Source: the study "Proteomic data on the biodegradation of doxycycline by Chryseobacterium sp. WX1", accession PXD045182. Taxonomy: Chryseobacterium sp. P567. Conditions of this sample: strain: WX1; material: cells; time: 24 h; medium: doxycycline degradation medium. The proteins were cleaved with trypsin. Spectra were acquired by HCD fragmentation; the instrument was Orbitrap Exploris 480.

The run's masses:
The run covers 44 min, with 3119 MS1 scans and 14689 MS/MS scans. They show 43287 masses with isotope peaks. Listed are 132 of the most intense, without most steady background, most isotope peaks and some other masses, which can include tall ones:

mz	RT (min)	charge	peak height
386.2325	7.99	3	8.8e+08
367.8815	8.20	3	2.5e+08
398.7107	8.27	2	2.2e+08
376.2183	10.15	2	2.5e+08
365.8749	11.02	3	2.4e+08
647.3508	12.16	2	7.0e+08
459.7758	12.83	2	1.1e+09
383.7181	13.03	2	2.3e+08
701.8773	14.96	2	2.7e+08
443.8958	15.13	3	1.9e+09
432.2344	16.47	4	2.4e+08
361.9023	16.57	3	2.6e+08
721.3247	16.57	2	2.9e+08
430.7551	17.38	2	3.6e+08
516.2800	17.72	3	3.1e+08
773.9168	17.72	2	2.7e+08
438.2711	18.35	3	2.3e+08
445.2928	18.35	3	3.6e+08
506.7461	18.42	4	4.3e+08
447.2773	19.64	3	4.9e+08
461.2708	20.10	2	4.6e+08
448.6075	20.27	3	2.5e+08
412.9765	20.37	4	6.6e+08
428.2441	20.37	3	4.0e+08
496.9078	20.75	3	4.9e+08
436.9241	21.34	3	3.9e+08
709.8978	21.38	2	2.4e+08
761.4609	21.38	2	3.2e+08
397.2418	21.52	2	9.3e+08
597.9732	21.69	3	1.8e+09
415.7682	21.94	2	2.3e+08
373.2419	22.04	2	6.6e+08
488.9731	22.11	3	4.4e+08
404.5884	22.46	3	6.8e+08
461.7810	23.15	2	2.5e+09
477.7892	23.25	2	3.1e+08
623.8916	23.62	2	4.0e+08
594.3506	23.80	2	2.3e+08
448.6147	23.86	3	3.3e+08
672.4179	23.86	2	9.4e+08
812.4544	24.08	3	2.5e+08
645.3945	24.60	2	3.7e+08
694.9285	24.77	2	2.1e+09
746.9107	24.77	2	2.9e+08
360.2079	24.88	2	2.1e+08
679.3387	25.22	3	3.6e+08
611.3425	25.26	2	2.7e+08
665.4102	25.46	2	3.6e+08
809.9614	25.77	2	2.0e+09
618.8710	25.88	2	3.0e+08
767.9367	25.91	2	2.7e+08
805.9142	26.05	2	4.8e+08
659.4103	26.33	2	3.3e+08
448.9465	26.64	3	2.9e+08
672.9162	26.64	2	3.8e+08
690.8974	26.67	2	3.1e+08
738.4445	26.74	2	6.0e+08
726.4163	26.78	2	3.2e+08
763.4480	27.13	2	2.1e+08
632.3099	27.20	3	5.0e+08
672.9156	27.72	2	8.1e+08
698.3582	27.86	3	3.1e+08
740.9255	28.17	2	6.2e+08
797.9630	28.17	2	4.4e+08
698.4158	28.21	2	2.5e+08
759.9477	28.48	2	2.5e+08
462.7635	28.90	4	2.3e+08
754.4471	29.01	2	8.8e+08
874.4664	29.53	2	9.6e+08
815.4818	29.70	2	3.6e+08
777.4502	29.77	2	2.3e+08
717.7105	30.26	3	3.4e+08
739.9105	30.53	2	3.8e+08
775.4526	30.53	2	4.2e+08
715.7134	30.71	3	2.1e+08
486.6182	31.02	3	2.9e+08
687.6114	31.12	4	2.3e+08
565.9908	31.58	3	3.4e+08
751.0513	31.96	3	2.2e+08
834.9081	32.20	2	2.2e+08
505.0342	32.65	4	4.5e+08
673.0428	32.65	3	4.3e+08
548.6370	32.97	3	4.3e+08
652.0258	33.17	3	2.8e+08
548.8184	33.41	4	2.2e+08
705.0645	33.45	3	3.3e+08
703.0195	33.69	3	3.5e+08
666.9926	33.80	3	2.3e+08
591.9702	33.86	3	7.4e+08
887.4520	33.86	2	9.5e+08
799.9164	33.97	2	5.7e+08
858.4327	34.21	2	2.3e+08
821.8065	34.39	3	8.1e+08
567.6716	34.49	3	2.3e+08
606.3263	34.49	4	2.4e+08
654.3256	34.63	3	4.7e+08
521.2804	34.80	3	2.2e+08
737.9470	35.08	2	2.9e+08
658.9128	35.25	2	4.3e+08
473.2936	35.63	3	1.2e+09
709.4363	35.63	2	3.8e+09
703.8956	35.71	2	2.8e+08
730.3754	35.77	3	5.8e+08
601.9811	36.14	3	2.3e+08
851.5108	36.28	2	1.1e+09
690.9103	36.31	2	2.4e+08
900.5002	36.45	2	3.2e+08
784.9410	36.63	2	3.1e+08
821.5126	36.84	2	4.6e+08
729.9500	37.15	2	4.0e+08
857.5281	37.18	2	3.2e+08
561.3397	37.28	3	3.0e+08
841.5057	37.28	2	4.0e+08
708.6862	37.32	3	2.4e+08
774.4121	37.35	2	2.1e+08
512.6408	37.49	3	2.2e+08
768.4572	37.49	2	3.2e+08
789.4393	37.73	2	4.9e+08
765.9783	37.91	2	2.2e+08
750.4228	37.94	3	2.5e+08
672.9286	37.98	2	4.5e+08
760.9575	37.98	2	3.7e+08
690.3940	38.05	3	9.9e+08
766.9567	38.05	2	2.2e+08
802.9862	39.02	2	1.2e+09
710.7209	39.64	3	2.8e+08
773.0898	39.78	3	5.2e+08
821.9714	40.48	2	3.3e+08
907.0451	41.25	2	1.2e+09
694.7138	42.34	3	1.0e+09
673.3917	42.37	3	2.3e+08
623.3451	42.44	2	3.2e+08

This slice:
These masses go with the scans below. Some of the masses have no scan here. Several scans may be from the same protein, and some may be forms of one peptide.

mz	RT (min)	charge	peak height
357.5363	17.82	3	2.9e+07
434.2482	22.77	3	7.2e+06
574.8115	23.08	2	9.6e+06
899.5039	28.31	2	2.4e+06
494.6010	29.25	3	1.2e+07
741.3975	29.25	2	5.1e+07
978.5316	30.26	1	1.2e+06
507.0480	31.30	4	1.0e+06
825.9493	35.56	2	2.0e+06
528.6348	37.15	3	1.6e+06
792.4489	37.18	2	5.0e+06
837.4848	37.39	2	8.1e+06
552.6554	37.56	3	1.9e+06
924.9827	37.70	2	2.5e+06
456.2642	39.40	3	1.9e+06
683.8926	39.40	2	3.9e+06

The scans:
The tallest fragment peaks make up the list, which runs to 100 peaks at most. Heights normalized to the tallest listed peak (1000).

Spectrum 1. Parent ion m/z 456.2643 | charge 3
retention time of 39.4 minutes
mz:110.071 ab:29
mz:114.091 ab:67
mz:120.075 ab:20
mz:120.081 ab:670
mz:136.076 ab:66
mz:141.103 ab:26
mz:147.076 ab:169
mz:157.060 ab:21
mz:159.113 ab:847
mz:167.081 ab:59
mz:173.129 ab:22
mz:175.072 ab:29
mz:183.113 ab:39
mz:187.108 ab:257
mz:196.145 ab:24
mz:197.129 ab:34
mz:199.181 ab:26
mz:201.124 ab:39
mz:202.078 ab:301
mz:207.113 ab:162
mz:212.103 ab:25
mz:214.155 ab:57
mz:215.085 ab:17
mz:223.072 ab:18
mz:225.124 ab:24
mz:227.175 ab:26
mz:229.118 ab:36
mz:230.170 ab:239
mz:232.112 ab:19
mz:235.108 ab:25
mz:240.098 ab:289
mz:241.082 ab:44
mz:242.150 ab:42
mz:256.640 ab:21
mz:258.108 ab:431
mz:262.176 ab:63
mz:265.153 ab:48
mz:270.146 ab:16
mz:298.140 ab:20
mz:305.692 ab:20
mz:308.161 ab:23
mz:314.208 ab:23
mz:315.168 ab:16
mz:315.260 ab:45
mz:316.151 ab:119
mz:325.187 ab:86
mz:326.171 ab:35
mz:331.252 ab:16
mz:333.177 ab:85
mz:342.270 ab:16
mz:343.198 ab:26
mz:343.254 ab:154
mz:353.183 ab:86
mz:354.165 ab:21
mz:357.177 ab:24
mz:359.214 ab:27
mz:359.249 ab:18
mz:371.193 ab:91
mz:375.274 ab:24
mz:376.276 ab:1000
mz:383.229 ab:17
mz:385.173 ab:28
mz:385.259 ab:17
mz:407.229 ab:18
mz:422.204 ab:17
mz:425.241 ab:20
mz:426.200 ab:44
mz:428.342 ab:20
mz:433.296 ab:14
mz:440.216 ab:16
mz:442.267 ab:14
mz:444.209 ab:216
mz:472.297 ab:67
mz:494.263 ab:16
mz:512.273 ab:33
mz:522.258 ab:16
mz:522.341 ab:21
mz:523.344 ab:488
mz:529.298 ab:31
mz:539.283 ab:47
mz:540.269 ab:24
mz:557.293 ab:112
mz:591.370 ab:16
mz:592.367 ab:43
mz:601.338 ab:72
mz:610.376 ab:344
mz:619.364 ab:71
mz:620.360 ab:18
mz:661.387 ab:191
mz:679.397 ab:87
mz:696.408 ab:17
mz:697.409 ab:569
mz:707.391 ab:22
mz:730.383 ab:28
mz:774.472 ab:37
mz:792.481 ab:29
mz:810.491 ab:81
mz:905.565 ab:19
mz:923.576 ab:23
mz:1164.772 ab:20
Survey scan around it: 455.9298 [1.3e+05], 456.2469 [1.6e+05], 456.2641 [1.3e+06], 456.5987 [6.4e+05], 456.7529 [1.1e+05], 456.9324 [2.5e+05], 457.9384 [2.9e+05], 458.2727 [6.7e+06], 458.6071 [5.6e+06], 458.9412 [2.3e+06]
Matches:
* SVEQILSSFK[TMT6plex] (high, 99%)
From: DNA starvation/stationary phase protection protein (EG352_17110, A0A1Z3W7A2, Chryseobacterium indologenes)
Peak assignments:
376.276 y1
523.344 y2
262.176 y2^2+
610.376 y3
305.692 y3^2+
697.409 y4
810.491 y5
923.576 y6
187.108 b2
316.151 b3
444.209 b4
557.293 b5
359.249 y1-NH3
592.367 y3-H2O
679.397 y4-H2O
792.481 y5-H2O
905.565 y6-H2O
298.140 b3-H2O
426.200 b4-H2O
539.283 b5-H2O
540.269 b5-NH3
159.113 a2
529.298 a5
147.076 int. SS-CO
157.060 int. SS-H2O
173.129 int. LS-CO
175.072 int. SS
183.113 int. LS-H2O
199.181 int. IL-CO
201.124 int. LS
207.113 int. SF-CO
214.155 int. QI-CO
227.175 int. IL
229.118 int. VE
235.108 int. SF
240.098 int. EQ-H2O
242.150 int. QI
258.108 int. EQ
314.208 int. ILS
353.183 int. EQI-H2O
357.177 int. VEQ
371.193 int. EQI
442.267 int. QILS
120.081 imm F
230.170 intact tag

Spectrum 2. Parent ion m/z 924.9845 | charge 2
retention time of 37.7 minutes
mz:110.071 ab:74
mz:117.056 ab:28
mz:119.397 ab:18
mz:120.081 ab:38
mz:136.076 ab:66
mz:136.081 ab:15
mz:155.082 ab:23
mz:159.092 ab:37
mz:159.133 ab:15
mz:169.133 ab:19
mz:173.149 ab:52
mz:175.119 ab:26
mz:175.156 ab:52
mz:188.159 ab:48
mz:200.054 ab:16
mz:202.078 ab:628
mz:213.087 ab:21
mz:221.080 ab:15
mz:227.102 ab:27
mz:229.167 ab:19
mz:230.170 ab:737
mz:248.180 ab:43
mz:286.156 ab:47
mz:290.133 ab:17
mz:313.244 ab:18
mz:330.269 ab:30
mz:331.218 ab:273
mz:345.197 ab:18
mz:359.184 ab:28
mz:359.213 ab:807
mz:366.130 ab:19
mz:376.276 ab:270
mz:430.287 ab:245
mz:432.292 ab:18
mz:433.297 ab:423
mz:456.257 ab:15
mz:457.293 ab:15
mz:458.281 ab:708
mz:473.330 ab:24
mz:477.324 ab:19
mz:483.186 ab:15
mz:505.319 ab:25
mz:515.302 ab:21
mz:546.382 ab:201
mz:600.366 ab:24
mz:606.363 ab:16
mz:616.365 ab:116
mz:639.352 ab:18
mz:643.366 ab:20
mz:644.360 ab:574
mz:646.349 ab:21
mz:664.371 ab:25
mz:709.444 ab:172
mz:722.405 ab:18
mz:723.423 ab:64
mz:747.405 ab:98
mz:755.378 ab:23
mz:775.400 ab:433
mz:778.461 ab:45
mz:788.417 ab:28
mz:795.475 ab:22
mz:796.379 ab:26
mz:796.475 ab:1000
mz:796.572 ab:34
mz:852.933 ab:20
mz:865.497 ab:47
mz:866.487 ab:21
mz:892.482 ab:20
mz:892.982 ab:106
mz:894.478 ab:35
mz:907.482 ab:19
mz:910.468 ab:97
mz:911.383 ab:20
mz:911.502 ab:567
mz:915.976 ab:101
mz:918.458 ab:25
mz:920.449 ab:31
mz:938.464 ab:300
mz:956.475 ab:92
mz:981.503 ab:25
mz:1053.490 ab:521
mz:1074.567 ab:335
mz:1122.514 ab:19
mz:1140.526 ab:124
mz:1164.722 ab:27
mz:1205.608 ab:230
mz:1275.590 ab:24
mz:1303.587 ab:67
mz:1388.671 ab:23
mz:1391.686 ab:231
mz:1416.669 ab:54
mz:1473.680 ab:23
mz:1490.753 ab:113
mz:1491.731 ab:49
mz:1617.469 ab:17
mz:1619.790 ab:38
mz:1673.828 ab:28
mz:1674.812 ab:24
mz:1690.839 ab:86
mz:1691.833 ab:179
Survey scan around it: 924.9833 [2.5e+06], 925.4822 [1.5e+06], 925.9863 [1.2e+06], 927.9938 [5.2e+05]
Matches:
* [TMT6plex]-EVWMYN[Deamidated]SYLGK[TMT6plex] (high, 99%)
From: DNA starvation/stationary phase protection protein (EG352_17110, A0A1Z3W7A2, Chryseobacterium indologenes)
Peak assignments:
376.276 y1
433.297 y2
546.382 y3
709.444 y4
796.475 y5
911.502 y6
456.257 y6^2+
1074.567 y7
1205.608 y8
1391.686 y9
1490.753 y10
359.213 b1
458.281 b2
644.360 b3
775.400 b4
938.464 b5
1053.490 b6
1140.526 b7
1303.587 b8
1416.669 b9
1473.680 b10
778.461 y5-H2O
894.478 y6-NH3
920.449 b5-H2O
1122.514 b7-H2O
331.218 a1
430.287 a2
616.365 a3
747.405 a4
910.468 a5
1275.590 a8
1388.671 a9
915.976 p-H2O^2+
286.156 int. VW
366.130 int. YN[Deamidated]S
136.076 imm Y
159.092 imm W
230.170 intact tag

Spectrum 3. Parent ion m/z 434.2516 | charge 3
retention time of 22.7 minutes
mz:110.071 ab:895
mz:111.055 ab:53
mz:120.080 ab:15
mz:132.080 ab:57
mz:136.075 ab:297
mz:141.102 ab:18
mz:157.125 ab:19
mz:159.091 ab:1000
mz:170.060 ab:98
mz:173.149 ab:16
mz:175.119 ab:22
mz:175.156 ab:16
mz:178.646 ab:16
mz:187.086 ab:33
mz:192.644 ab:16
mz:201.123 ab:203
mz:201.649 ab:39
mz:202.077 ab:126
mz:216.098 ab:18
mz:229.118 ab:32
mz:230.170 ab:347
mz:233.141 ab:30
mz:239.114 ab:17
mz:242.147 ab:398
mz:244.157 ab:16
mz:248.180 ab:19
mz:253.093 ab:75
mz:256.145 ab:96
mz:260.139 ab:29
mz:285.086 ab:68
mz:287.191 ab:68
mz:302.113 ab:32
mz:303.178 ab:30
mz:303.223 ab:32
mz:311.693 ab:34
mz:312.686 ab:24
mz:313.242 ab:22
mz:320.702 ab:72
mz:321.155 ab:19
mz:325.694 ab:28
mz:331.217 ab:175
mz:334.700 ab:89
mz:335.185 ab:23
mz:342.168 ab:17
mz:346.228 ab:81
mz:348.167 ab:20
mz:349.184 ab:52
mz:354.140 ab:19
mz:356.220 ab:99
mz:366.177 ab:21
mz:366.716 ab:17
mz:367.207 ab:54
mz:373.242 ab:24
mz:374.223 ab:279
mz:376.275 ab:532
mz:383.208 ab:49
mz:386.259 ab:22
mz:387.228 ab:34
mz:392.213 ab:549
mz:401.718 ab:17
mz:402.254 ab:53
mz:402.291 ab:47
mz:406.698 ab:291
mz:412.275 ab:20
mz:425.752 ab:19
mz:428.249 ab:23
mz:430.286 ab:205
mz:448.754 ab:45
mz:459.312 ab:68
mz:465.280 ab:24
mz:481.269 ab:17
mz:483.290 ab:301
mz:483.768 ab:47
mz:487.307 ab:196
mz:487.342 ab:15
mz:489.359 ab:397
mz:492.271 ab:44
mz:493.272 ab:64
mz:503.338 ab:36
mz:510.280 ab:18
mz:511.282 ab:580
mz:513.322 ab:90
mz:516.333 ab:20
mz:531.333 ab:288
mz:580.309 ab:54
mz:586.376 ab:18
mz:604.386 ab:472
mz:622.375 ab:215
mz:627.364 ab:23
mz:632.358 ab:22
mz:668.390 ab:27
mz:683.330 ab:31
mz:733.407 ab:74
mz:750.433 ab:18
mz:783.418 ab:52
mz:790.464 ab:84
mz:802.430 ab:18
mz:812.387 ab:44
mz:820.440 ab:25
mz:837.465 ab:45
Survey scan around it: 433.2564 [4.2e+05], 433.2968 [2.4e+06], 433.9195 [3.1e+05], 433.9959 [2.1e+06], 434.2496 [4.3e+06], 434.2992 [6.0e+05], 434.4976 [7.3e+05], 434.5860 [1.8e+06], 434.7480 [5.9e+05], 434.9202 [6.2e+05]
Matches:
* [TMT6plex]-GSHWN[Deamidated]IK[TMT6plex] (high, 99%)
From: DNA starvation/stationary phase protection protein (EG352_17110, A0A1Z3W7A2, Chryseobacterium indologenes)
Peak assignments:
376.275 y1
489.359 y2
604.386 y3
790.464 y4
287.191 b1
374.223 b2
511.282 b3
256.145 b3^2+
349.184 b4^2+
812.387 b5
406.698 b5^2+
586.376 y3-H2O
493.272 b3-H2O
346.228 a2
483.290 a3
428.249 p-H2O^3+
201.123 int. N[Deamidated]I-CO
229.118 int. N[Deamidated]I
302.113 int. WN[Deamidated]
110.071 imm H
159.091 imm W
230.170 intact tag

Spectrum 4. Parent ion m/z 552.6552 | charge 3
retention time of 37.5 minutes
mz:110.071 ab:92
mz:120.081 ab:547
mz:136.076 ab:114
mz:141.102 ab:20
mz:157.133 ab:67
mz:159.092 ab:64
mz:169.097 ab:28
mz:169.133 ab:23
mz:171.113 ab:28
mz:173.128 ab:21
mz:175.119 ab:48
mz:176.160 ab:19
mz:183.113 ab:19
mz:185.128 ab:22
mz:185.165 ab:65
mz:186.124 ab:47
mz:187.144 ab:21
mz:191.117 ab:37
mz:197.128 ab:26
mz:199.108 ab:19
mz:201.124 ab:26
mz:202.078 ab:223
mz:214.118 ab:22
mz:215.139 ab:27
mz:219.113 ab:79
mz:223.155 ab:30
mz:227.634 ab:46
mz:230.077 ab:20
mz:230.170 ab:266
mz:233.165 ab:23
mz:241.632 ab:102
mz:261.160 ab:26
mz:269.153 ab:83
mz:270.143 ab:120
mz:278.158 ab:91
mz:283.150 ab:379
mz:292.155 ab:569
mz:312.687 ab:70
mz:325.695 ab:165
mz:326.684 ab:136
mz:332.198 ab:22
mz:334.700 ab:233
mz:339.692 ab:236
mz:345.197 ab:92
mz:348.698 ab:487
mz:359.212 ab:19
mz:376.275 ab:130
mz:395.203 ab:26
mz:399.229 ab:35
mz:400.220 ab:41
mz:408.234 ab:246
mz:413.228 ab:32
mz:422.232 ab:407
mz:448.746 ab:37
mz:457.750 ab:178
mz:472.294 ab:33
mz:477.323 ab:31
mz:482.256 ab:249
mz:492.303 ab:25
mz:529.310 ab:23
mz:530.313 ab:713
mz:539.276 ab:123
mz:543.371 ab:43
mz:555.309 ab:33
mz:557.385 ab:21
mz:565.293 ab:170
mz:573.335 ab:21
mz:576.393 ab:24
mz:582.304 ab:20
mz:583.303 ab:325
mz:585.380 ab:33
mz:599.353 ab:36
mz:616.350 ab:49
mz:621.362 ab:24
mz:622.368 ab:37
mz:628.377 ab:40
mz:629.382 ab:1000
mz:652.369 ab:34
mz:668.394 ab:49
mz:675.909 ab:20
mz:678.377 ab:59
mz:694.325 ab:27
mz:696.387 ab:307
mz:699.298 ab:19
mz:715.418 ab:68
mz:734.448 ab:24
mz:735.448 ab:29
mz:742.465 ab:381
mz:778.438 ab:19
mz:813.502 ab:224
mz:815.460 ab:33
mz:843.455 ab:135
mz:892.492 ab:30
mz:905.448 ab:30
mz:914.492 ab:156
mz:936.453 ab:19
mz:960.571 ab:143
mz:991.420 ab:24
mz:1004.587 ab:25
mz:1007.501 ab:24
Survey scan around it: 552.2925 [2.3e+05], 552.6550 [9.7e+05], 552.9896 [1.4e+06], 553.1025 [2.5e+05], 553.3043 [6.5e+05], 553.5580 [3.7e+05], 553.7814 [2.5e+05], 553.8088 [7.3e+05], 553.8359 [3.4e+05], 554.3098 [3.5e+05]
Matches:
* [TMT6plex]-DHTLFALVD[Dehydrated]GK[TMT6plex] (fairly high, 90%)
From: Large ribosomal subunit protein bL27 (rpmA, A0A411DP88, Chryseobacterium indologenes)
Peak assignments:
376.275 y1
530.313 y3
629.382 y4
742.465 y5
813.502 y6
960.571 y7
345.197 b1
482.256 b2
241.632 b2^2+
583.303 b3
292.155 b3^2+
696.387 b4
348.698 b4^2+
843.455 b5
422.232 b5^2+
914.492 b6
457.750 b6^2+
565.293 b3-H2O
283.150 b3-H2O^2+
678.377 b4-H2O
339.692 b4-H2O^2+
413.228 b5-H2O^2+
448.746 b6-H2O^2+
555.309 a3
668.394 a4
815.460 a5
157.133 int. AL-CO
185.128 int. AL
187.144 int. TL-CO
191.117 int. FA-CO
197.128 int. TL-H2O
215.139 int. TL
219.113 int. FA
233.165 int. LF-CO
261.160 int. LF
332.198 int. LFA
110.071 imm H
120.081 imm F
230.170 intact tag

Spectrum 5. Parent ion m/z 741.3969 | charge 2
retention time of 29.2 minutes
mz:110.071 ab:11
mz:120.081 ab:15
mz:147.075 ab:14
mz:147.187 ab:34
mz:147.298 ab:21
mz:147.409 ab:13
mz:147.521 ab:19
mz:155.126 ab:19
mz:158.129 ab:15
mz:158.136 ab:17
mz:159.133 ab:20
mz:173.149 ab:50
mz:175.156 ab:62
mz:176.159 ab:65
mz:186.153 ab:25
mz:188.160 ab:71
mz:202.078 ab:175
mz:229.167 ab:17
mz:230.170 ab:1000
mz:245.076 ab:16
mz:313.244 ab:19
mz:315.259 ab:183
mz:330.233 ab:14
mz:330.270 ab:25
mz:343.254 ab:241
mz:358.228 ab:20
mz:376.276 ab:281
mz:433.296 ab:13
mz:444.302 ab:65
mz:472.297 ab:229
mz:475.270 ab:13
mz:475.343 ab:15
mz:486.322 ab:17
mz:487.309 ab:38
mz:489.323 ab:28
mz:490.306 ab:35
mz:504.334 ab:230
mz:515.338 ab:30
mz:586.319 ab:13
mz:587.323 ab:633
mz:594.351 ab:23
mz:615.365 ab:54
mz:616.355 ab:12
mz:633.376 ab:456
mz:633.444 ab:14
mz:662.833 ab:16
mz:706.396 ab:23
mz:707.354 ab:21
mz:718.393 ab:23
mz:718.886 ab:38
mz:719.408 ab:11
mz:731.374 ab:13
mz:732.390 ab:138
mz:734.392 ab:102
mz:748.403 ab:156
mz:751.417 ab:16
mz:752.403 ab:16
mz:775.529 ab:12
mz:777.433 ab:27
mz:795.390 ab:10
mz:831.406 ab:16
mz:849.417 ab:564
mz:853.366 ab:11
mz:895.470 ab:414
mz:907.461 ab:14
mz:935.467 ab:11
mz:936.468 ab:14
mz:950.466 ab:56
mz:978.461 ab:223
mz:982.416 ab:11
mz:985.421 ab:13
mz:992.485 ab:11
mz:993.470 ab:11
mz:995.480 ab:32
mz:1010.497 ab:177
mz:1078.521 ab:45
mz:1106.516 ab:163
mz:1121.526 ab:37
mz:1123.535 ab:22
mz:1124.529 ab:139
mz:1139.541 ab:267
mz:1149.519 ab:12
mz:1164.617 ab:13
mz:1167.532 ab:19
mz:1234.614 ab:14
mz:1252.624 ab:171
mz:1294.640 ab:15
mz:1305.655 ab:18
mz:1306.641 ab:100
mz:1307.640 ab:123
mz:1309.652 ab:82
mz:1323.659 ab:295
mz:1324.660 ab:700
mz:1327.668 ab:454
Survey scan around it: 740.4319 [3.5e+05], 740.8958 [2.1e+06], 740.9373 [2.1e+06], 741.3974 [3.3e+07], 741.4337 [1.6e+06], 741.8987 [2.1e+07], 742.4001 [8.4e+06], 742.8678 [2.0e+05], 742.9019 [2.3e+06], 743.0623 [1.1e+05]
Matches:
* [TMT6plex]-LEDFDEQK[TMT6plex] (high, 99%)
From: PorT protein (AOB46_05360, A0A0N0IXJ1, Chryseobacterium indologenes)
Peak assignments:
376.276 y1
504.334 y2
633.376 y3
748.403 y4
895.470 y5
1010.497 y6
1139.541 y7
343.254 b1
472.297 b2
587.323 b3
734.392 b4
849.417 b5
978.461 b6
1106.516 b7
486.322 y2-H2O
487.309 y2-NH3
615.365 y3-H2O
616.355 y3-NH3
731.374 y4-NH3
992.485 y6-H2O
993.470 y6-NH3
1121.526 y7-H2O
831.406 b5-H2O
315.259 a1
444.302 a2
706.396 a4
950.466 a6
1078.521 a7
732.390 p-H2O^2+
245.076 int. ED
120.081 imm F
230.170 intact tag

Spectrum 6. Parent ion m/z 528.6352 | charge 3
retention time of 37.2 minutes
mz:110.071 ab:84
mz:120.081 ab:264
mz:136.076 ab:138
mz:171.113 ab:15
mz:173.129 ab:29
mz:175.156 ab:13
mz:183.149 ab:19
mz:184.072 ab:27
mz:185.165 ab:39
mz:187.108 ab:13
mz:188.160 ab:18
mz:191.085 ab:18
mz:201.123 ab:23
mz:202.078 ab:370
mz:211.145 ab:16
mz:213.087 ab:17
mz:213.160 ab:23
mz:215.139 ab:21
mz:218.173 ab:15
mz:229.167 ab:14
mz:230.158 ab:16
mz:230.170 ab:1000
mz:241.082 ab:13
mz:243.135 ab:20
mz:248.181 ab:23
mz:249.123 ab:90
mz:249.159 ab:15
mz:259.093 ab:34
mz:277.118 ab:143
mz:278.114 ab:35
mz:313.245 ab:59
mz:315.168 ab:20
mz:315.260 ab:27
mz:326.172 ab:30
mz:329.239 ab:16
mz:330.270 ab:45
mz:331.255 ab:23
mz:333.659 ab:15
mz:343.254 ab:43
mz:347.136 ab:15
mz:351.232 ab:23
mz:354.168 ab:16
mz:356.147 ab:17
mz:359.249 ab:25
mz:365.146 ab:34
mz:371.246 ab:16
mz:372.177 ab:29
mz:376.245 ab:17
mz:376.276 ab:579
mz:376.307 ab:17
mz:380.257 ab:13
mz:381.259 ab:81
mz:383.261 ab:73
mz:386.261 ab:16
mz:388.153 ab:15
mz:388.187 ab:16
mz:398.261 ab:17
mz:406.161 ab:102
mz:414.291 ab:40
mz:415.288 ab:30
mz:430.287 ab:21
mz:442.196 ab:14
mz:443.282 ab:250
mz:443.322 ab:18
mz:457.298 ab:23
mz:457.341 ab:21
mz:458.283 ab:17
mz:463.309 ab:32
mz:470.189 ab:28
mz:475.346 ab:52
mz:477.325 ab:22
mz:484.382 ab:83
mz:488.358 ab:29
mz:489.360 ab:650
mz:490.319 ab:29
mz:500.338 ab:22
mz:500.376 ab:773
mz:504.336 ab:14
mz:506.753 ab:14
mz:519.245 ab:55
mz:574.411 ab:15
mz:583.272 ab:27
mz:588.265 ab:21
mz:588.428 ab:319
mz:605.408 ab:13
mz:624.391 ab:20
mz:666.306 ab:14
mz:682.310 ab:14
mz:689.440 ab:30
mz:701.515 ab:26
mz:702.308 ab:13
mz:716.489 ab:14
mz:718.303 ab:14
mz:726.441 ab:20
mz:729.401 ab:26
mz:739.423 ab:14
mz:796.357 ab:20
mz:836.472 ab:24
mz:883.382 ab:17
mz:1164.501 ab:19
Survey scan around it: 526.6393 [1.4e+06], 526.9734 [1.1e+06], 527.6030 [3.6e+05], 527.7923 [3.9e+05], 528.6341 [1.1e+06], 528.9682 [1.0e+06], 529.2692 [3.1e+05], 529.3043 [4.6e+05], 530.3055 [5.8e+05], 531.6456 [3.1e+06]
Matches:
* FEELYNSLVLK[TMT6plex] (high, 99%)
From: DNA starvation/stationary phase protection protein (EG352_17110, A0A1Z3W7A2, Chryseobacterium indologenes)
Peak assignments:
376.276 y1
489.360 y2
588.428 y3
701.515 y4
277.118 b2
406.161 b3
519.245 b4
682.310 b5
796.357 b6
883.382 b7
359.249 y1-NH3
386.261 y5-NH3^2+
443.282 y6-NH3^2+
388.153 b3-H2O
249.123 a2
315.168 int. NSL
347.136 int. YNS-H2O
354.168 int. EEL-H2O
365.146 int. YNS
372.177 int. EEL
120.081 imm F
136.076 imm Y
230.170 intact tag

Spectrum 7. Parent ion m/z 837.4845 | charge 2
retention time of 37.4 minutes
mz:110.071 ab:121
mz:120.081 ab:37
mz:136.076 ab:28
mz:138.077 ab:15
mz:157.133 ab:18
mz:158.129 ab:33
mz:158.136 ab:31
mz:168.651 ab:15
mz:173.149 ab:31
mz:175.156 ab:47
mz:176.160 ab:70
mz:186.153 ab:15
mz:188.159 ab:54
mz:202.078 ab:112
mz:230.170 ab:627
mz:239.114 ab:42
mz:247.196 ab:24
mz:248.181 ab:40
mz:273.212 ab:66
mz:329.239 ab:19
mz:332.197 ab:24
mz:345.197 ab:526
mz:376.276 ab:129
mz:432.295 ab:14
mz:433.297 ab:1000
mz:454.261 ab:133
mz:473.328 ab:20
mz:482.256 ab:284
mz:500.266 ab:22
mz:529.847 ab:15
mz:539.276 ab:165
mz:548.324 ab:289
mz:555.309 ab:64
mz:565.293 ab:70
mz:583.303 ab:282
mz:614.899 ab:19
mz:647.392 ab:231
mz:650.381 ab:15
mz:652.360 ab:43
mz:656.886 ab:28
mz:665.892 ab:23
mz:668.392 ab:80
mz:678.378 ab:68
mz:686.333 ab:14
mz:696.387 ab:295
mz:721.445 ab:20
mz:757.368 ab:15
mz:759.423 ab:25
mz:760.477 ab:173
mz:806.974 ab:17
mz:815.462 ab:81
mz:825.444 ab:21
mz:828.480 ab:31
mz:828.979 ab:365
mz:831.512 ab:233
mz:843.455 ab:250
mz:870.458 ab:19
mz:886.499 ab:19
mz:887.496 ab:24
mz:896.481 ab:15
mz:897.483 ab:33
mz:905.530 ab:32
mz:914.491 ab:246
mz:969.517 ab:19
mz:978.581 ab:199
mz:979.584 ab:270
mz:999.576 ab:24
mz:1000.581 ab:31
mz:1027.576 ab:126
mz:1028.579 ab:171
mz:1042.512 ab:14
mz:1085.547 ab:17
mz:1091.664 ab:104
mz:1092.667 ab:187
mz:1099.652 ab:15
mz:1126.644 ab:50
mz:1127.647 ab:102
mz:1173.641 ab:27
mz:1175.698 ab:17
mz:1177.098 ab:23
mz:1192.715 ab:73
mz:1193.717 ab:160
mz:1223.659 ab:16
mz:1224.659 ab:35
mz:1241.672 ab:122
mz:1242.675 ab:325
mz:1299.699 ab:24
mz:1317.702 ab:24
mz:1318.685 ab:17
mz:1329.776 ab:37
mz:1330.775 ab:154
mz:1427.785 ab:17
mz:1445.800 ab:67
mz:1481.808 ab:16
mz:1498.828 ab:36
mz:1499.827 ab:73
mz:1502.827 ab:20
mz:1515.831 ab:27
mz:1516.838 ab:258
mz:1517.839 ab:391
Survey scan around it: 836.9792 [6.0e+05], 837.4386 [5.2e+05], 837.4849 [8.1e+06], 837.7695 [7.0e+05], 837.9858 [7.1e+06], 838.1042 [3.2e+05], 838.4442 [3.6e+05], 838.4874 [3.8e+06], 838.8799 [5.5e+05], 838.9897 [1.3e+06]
Against scan 4, the neutral mass is about 18.01 Da heavier. Recurring here: scan 4's b1, b2, b3, b4, b5, b6 and y1. Shifted by that mass: that scan's y3 to 548.324, y4 to 647.392, y5 to 760.477, y6 to 831.512, y7 to 978.581.
Matches:
* [TMT6plex]-DHTLFALVDGK[TMT6plex] (high, 99%)
From: Large ribosomal subunit protein bL27 (rpmA, A0A411DP88, Chryseobacterium indologenes)
Peak assignments:
376.276 y1
433.297 y2
548.324 y3
647.392 y4
760.477 y5
831.512 y6
978.581 y7
1091.664 y8
1192.715 y9
1329.776 y10
345.197 b1
482.256 b2
583.303 b3
696.387 b4
843.455 b5
914.491 b6
1027.576 b7
1126.644 b8
1241.672 b9
565.293 b3-H2O
678.378 b4-H2O
825.444 b5-H2O
896.481 b6-H2O
1223.659 b9-H2O
454.261 a2
555.309 a3
668.392 a4
815.462 a5
886.499 a6
999.576 a7
828.480 p-H2O^2+
239.114 int. HT
332.197 int. LFA
110.071 imm H
120.081 imm F
230.170 intact tag

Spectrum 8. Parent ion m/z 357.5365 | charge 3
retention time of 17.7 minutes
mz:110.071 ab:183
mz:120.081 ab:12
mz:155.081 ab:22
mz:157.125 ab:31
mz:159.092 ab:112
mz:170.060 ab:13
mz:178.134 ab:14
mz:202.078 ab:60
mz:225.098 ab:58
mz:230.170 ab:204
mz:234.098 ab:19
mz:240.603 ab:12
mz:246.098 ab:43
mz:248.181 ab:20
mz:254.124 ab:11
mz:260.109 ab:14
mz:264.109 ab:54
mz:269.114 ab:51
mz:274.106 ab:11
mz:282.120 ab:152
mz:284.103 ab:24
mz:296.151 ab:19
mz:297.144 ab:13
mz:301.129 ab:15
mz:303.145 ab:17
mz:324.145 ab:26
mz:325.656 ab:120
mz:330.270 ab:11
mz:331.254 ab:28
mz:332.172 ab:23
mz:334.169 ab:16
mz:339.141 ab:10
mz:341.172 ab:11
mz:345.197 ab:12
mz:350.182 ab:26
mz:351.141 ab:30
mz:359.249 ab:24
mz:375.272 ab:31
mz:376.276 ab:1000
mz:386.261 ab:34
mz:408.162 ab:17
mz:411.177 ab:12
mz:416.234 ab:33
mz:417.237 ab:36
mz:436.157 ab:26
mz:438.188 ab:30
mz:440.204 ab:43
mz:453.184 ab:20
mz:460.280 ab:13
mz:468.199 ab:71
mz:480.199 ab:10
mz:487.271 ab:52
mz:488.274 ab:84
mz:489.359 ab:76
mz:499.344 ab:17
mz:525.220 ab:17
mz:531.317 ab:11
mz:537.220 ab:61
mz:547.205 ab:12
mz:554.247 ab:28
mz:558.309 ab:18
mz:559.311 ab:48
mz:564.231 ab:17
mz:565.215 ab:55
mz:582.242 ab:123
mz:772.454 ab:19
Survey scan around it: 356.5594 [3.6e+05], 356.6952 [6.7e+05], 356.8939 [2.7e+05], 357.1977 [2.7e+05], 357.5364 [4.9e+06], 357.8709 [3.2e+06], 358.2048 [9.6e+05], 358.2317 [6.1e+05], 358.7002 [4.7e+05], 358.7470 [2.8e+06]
Compared with scan 3, this peptide measures about 230.15 Da lighter. Recurring here: that scan's y1 and y2. Moved by the same mass: that scan's b5 to 582.242.
Matches:
* GSHWNIK[TMT6plex] (fairly high, 95%)
From: DNA starvation/stationary phase protection protein (EG352_17110, A0A1Z3W7A2, Chryseobacterium indologenes)
Peak assignments:
376.276 y1
489.359 y2
282.120 b3
468.199 b4
582.242 b5
359.249 y1-NH3
772.454 y4-NH3
264.109 b3-H2O
564.231 b5-H2O
565.215 b5-NH3
254.124 a3
440.204 a4
554.247 a5
225.098 int. SH
296.151 int. HW-CO
301.129 int. WN
324.145 int. HW
411.177 int. SHW
438.188 int. HWN
525.220 int. SHWN
110.071 imm H
159.092 imm W
230.170 intact tag

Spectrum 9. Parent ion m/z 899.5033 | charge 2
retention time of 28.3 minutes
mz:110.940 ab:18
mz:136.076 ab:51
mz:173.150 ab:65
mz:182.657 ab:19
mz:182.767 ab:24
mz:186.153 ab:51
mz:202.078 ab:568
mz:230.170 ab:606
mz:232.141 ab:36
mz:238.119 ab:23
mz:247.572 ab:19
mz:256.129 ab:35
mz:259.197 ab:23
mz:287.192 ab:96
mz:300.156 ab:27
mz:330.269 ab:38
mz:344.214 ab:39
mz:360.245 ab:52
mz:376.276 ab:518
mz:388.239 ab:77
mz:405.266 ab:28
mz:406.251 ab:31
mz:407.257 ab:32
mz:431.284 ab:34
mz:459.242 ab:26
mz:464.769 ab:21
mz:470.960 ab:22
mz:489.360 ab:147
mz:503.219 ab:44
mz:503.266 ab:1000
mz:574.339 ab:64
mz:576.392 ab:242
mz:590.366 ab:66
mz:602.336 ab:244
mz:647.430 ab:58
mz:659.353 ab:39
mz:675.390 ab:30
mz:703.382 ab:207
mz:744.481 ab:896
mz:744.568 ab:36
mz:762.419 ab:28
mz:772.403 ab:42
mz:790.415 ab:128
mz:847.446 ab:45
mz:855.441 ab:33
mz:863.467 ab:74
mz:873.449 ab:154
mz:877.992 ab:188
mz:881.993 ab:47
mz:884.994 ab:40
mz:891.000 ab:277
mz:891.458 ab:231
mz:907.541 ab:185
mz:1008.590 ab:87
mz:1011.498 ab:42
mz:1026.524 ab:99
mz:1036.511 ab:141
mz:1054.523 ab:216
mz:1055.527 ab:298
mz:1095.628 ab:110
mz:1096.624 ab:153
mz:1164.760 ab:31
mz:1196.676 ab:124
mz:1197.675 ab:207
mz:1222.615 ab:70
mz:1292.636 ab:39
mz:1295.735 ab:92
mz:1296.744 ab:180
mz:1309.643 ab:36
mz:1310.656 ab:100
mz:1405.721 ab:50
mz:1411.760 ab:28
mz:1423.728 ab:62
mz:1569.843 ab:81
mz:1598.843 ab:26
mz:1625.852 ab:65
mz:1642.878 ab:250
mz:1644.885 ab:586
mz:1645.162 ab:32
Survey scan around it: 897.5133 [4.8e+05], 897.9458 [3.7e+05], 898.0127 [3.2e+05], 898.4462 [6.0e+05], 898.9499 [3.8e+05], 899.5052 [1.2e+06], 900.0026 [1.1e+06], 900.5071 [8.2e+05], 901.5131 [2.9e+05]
Matches:
* [TMT6plex]-GTDVTSTYPASLK[TMT6plex] (high, 99%)
From: Hemin ABC transporter substrate-binding protein (EU348_08890, A0A411DLP3, Chryseobacterium indologenes)
Peak assignments:
376.276 y1
489.360 y2
576.392 y3
647.430 y4
744.481 y5
907.541 y6
1008.590 y7
1095.628 y8
1196.676 y9
1295.735 y10
287.192 b1
388.239 b2
503.266 b3
602.336 b4
703.382 b5
790.415 b6
891.458 b7
1054.523 b8
1222.615 b10
1309.643 b11
772.403 b6-H2O
873.449 b7-H2O
1036.511 b8-H2O
259.197 a1
360.245 a2
574.339 a4
675.390 a5
762.419 a6
863.467 a7
1026.524 a8
238.119 int. PAS-H2O
256.129 int. PAS
136.076 imm Y
230.170 intact tag

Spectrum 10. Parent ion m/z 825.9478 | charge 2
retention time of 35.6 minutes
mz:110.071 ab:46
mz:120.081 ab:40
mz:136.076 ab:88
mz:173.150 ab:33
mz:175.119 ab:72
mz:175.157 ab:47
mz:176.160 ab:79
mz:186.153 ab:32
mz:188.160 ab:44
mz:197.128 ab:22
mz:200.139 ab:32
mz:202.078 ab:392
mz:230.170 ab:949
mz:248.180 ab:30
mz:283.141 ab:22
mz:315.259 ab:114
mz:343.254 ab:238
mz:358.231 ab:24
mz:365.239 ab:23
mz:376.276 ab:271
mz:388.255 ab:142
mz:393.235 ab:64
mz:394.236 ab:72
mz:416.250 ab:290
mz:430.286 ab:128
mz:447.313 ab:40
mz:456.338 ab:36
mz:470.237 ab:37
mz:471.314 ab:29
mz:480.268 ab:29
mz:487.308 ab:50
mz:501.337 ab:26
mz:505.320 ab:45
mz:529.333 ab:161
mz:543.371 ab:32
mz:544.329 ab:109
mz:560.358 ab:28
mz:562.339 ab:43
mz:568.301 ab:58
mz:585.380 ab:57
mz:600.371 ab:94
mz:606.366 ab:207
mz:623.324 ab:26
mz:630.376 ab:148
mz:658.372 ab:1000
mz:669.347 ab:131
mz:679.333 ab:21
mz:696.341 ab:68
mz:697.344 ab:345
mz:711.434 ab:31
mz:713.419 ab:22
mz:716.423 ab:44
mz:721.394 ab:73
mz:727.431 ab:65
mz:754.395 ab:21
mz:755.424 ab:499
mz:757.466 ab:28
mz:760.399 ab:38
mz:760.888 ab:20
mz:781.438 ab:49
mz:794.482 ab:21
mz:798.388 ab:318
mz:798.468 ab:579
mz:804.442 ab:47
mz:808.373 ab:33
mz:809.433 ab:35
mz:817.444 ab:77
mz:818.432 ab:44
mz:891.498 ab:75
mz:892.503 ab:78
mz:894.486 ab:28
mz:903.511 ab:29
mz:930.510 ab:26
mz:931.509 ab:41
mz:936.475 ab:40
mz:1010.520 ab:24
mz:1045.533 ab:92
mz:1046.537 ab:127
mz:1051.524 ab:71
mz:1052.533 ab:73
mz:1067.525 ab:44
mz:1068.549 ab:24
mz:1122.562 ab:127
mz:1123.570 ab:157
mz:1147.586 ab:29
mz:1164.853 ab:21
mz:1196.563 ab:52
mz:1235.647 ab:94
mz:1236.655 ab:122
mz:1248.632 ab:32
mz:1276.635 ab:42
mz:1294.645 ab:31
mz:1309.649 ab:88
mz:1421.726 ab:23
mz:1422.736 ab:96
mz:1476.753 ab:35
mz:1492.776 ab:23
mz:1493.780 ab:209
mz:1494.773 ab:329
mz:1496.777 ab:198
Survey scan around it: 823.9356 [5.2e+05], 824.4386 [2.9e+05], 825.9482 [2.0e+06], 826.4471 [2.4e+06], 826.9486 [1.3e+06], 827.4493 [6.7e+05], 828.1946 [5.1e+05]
Matches:
* [TMT6plex]-WLAC[Carbamidomethyl]GLDTEK[TMT6plex] (high, 99%)
From: Tryptophan--tRNA ligase (trpS, A0A411DNV6, Chryseobacterium indologenes)
Peak assignments:
376.276 y1
505.320 y2
606.366 y3
721.394 y4
891.498 y6
1051.524 y7
1122.562 y8
1235.647 y9
416.250 b1
529.333 b2
600.371 b3
760.399 b4
930.510 b6
1045.533 b7
487.308 y2-H2O
388.255 a1
501.337 a2
817.444 p-NH3^2+
230.170 intact tag
892.503 y6 M+1
1052.533 y7 M+1
1123.570 y8 M+1
1236.655 y9 M+1

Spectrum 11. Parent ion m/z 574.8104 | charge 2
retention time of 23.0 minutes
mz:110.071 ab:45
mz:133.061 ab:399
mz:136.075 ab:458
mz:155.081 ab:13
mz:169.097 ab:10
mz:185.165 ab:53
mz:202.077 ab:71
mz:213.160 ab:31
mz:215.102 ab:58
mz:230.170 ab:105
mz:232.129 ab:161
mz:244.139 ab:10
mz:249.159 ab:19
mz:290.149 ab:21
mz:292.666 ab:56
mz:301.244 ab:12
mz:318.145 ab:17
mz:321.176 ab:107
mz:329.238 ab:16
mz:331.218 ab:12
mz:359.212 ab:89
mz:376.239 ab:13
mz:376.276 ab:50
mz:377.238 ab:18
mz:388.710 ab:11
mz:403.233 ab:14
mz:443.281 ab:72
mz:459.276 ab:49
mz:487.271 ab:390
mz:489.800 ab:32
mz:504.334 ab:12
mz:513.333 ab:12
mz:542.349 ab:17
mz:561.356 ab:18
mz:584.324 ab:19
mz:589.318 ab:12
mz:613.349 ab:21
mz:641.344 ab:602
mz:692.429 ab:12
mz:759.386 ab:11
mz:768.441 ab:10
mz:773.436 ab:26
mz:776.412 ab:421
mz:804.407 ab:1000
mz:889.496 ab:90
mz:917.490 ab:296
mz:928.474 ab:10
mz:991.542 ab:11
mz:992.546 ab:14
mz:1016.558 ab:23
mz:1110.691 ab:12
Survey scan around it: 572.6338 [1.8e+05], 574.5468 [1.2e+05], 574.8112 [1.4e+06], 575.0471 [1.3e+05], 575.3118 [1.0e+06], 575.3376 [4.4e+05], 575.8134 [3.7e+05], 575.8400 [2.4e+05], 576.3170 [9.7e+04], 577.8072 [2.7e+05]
Matches:
* [TMT6plex]-EQPGYIVN (high, 99%)
From: 3-hydroxyacyl-CoA dehydrogenase (EU348_03945, A0A411DJ02, Chryseobacterium indologenes)
Peak assignments:
133.061 y1
232.129 y2
359.212 b1
487.271 b2
584.324 b3
641.344 b4
804.407 b5
917.490 b6
1016.558 b7
215.102 y2-NH3
331.218 a1
459.276 a2
613.349 a4
776.412 a5
889.496 a6
155.081 int. PG
185.165 int. IV-CO
213.160 int. IV
318.145 int. PGY
136.075 imm Y
230.170 intact tag

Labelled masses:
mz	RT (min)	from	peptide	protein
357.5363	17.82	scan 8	GSHWNIK[TMT6plex]	DNA starvation/stationary phase protection protein (A0A1Z3W7A2)
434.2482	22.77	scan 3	[TMT6plex]-GSHWN[Deamidated]IK[TMT6plex]	DNA starvation/stationary phase protection protein (A0A1Z3W7A2)
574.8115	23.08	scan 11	[TMT6plex]-EQPGYIVN	3-hydroxyacyl-CoA dehydrogenase (A0A411DJ02)
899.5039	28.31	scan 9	[TMT6plex]-GTDVTSTYPASLK[TMT6plex]	Hemin ABC transporter substrate-binding protein (A0A411DLP3)
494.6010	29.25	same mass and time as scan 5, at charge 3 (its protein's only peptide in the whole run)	[TMT6plex]-LEDFDEQK[TMT6plex]	PorT protein (A0A0N0IXJ1) (rests on one peptide)
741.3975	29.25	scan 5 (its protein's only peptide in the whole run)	[TMT6plex]-LEDFDEQK[TMT6plex]	PorT protein (A0A0N0IXJ1) (rests on one peptide)
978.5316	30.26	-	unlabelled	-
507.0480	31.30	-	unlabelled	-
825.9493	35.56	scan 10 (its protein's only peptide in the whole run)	[TMT6plex]-WLAC[Carbamidomethyl]GLDTEK[TMT6plex]	trpS (rests on one peptide)
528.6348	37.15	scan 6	FEELYNSLVLK[TMT6plex]	DNA starvation/stationary phase protection protein (A0A1Z3W7A2)
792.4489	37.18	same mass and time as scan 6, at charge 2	FEELYNSLVLK[TMT6plex]	DNA starvation/stationary phase protection protein (A0A1Z3W7A2)
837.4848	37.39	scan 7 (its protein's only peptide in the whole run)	[TMT6plex]-DHTLFALVDGK[TMT6plex]	rpmA (rests on one peptide)
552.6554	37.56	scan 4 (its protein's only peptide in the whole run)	[TMT6plex]-DHTLFALVD[Dehydrated]GK[TMT6plex]	rpmA (rests on one peptide)
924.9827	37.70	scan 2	[TMT6plex]-EVWMYN[Deamidated]SYLGK[TMT6plex]	DNA starvation/stationary phase protection protein (A0A1Z3W7A2)
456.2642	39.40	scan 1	SVEQILSSFK[TMT6plex]	DNA starvation/stationary phase protection protein (A0A1Z3W7A2)
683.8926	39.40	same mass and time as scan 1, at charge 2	SVEQILSSFK[TMT6plex]	DNA starvation/stationary phase protection protein (A0A1Z3W7A2)

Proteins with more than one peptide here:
- Scans 1, 2, 3, 6 and 8: 4 peptides of DNA starvation/stationary phase protection protein (EG352_17110, A0A1Z3W7A2, Chryseobacterium indologenes). These scans cover residues 37-43, 54-64, 104-113 and 148-158 of its 158 residues.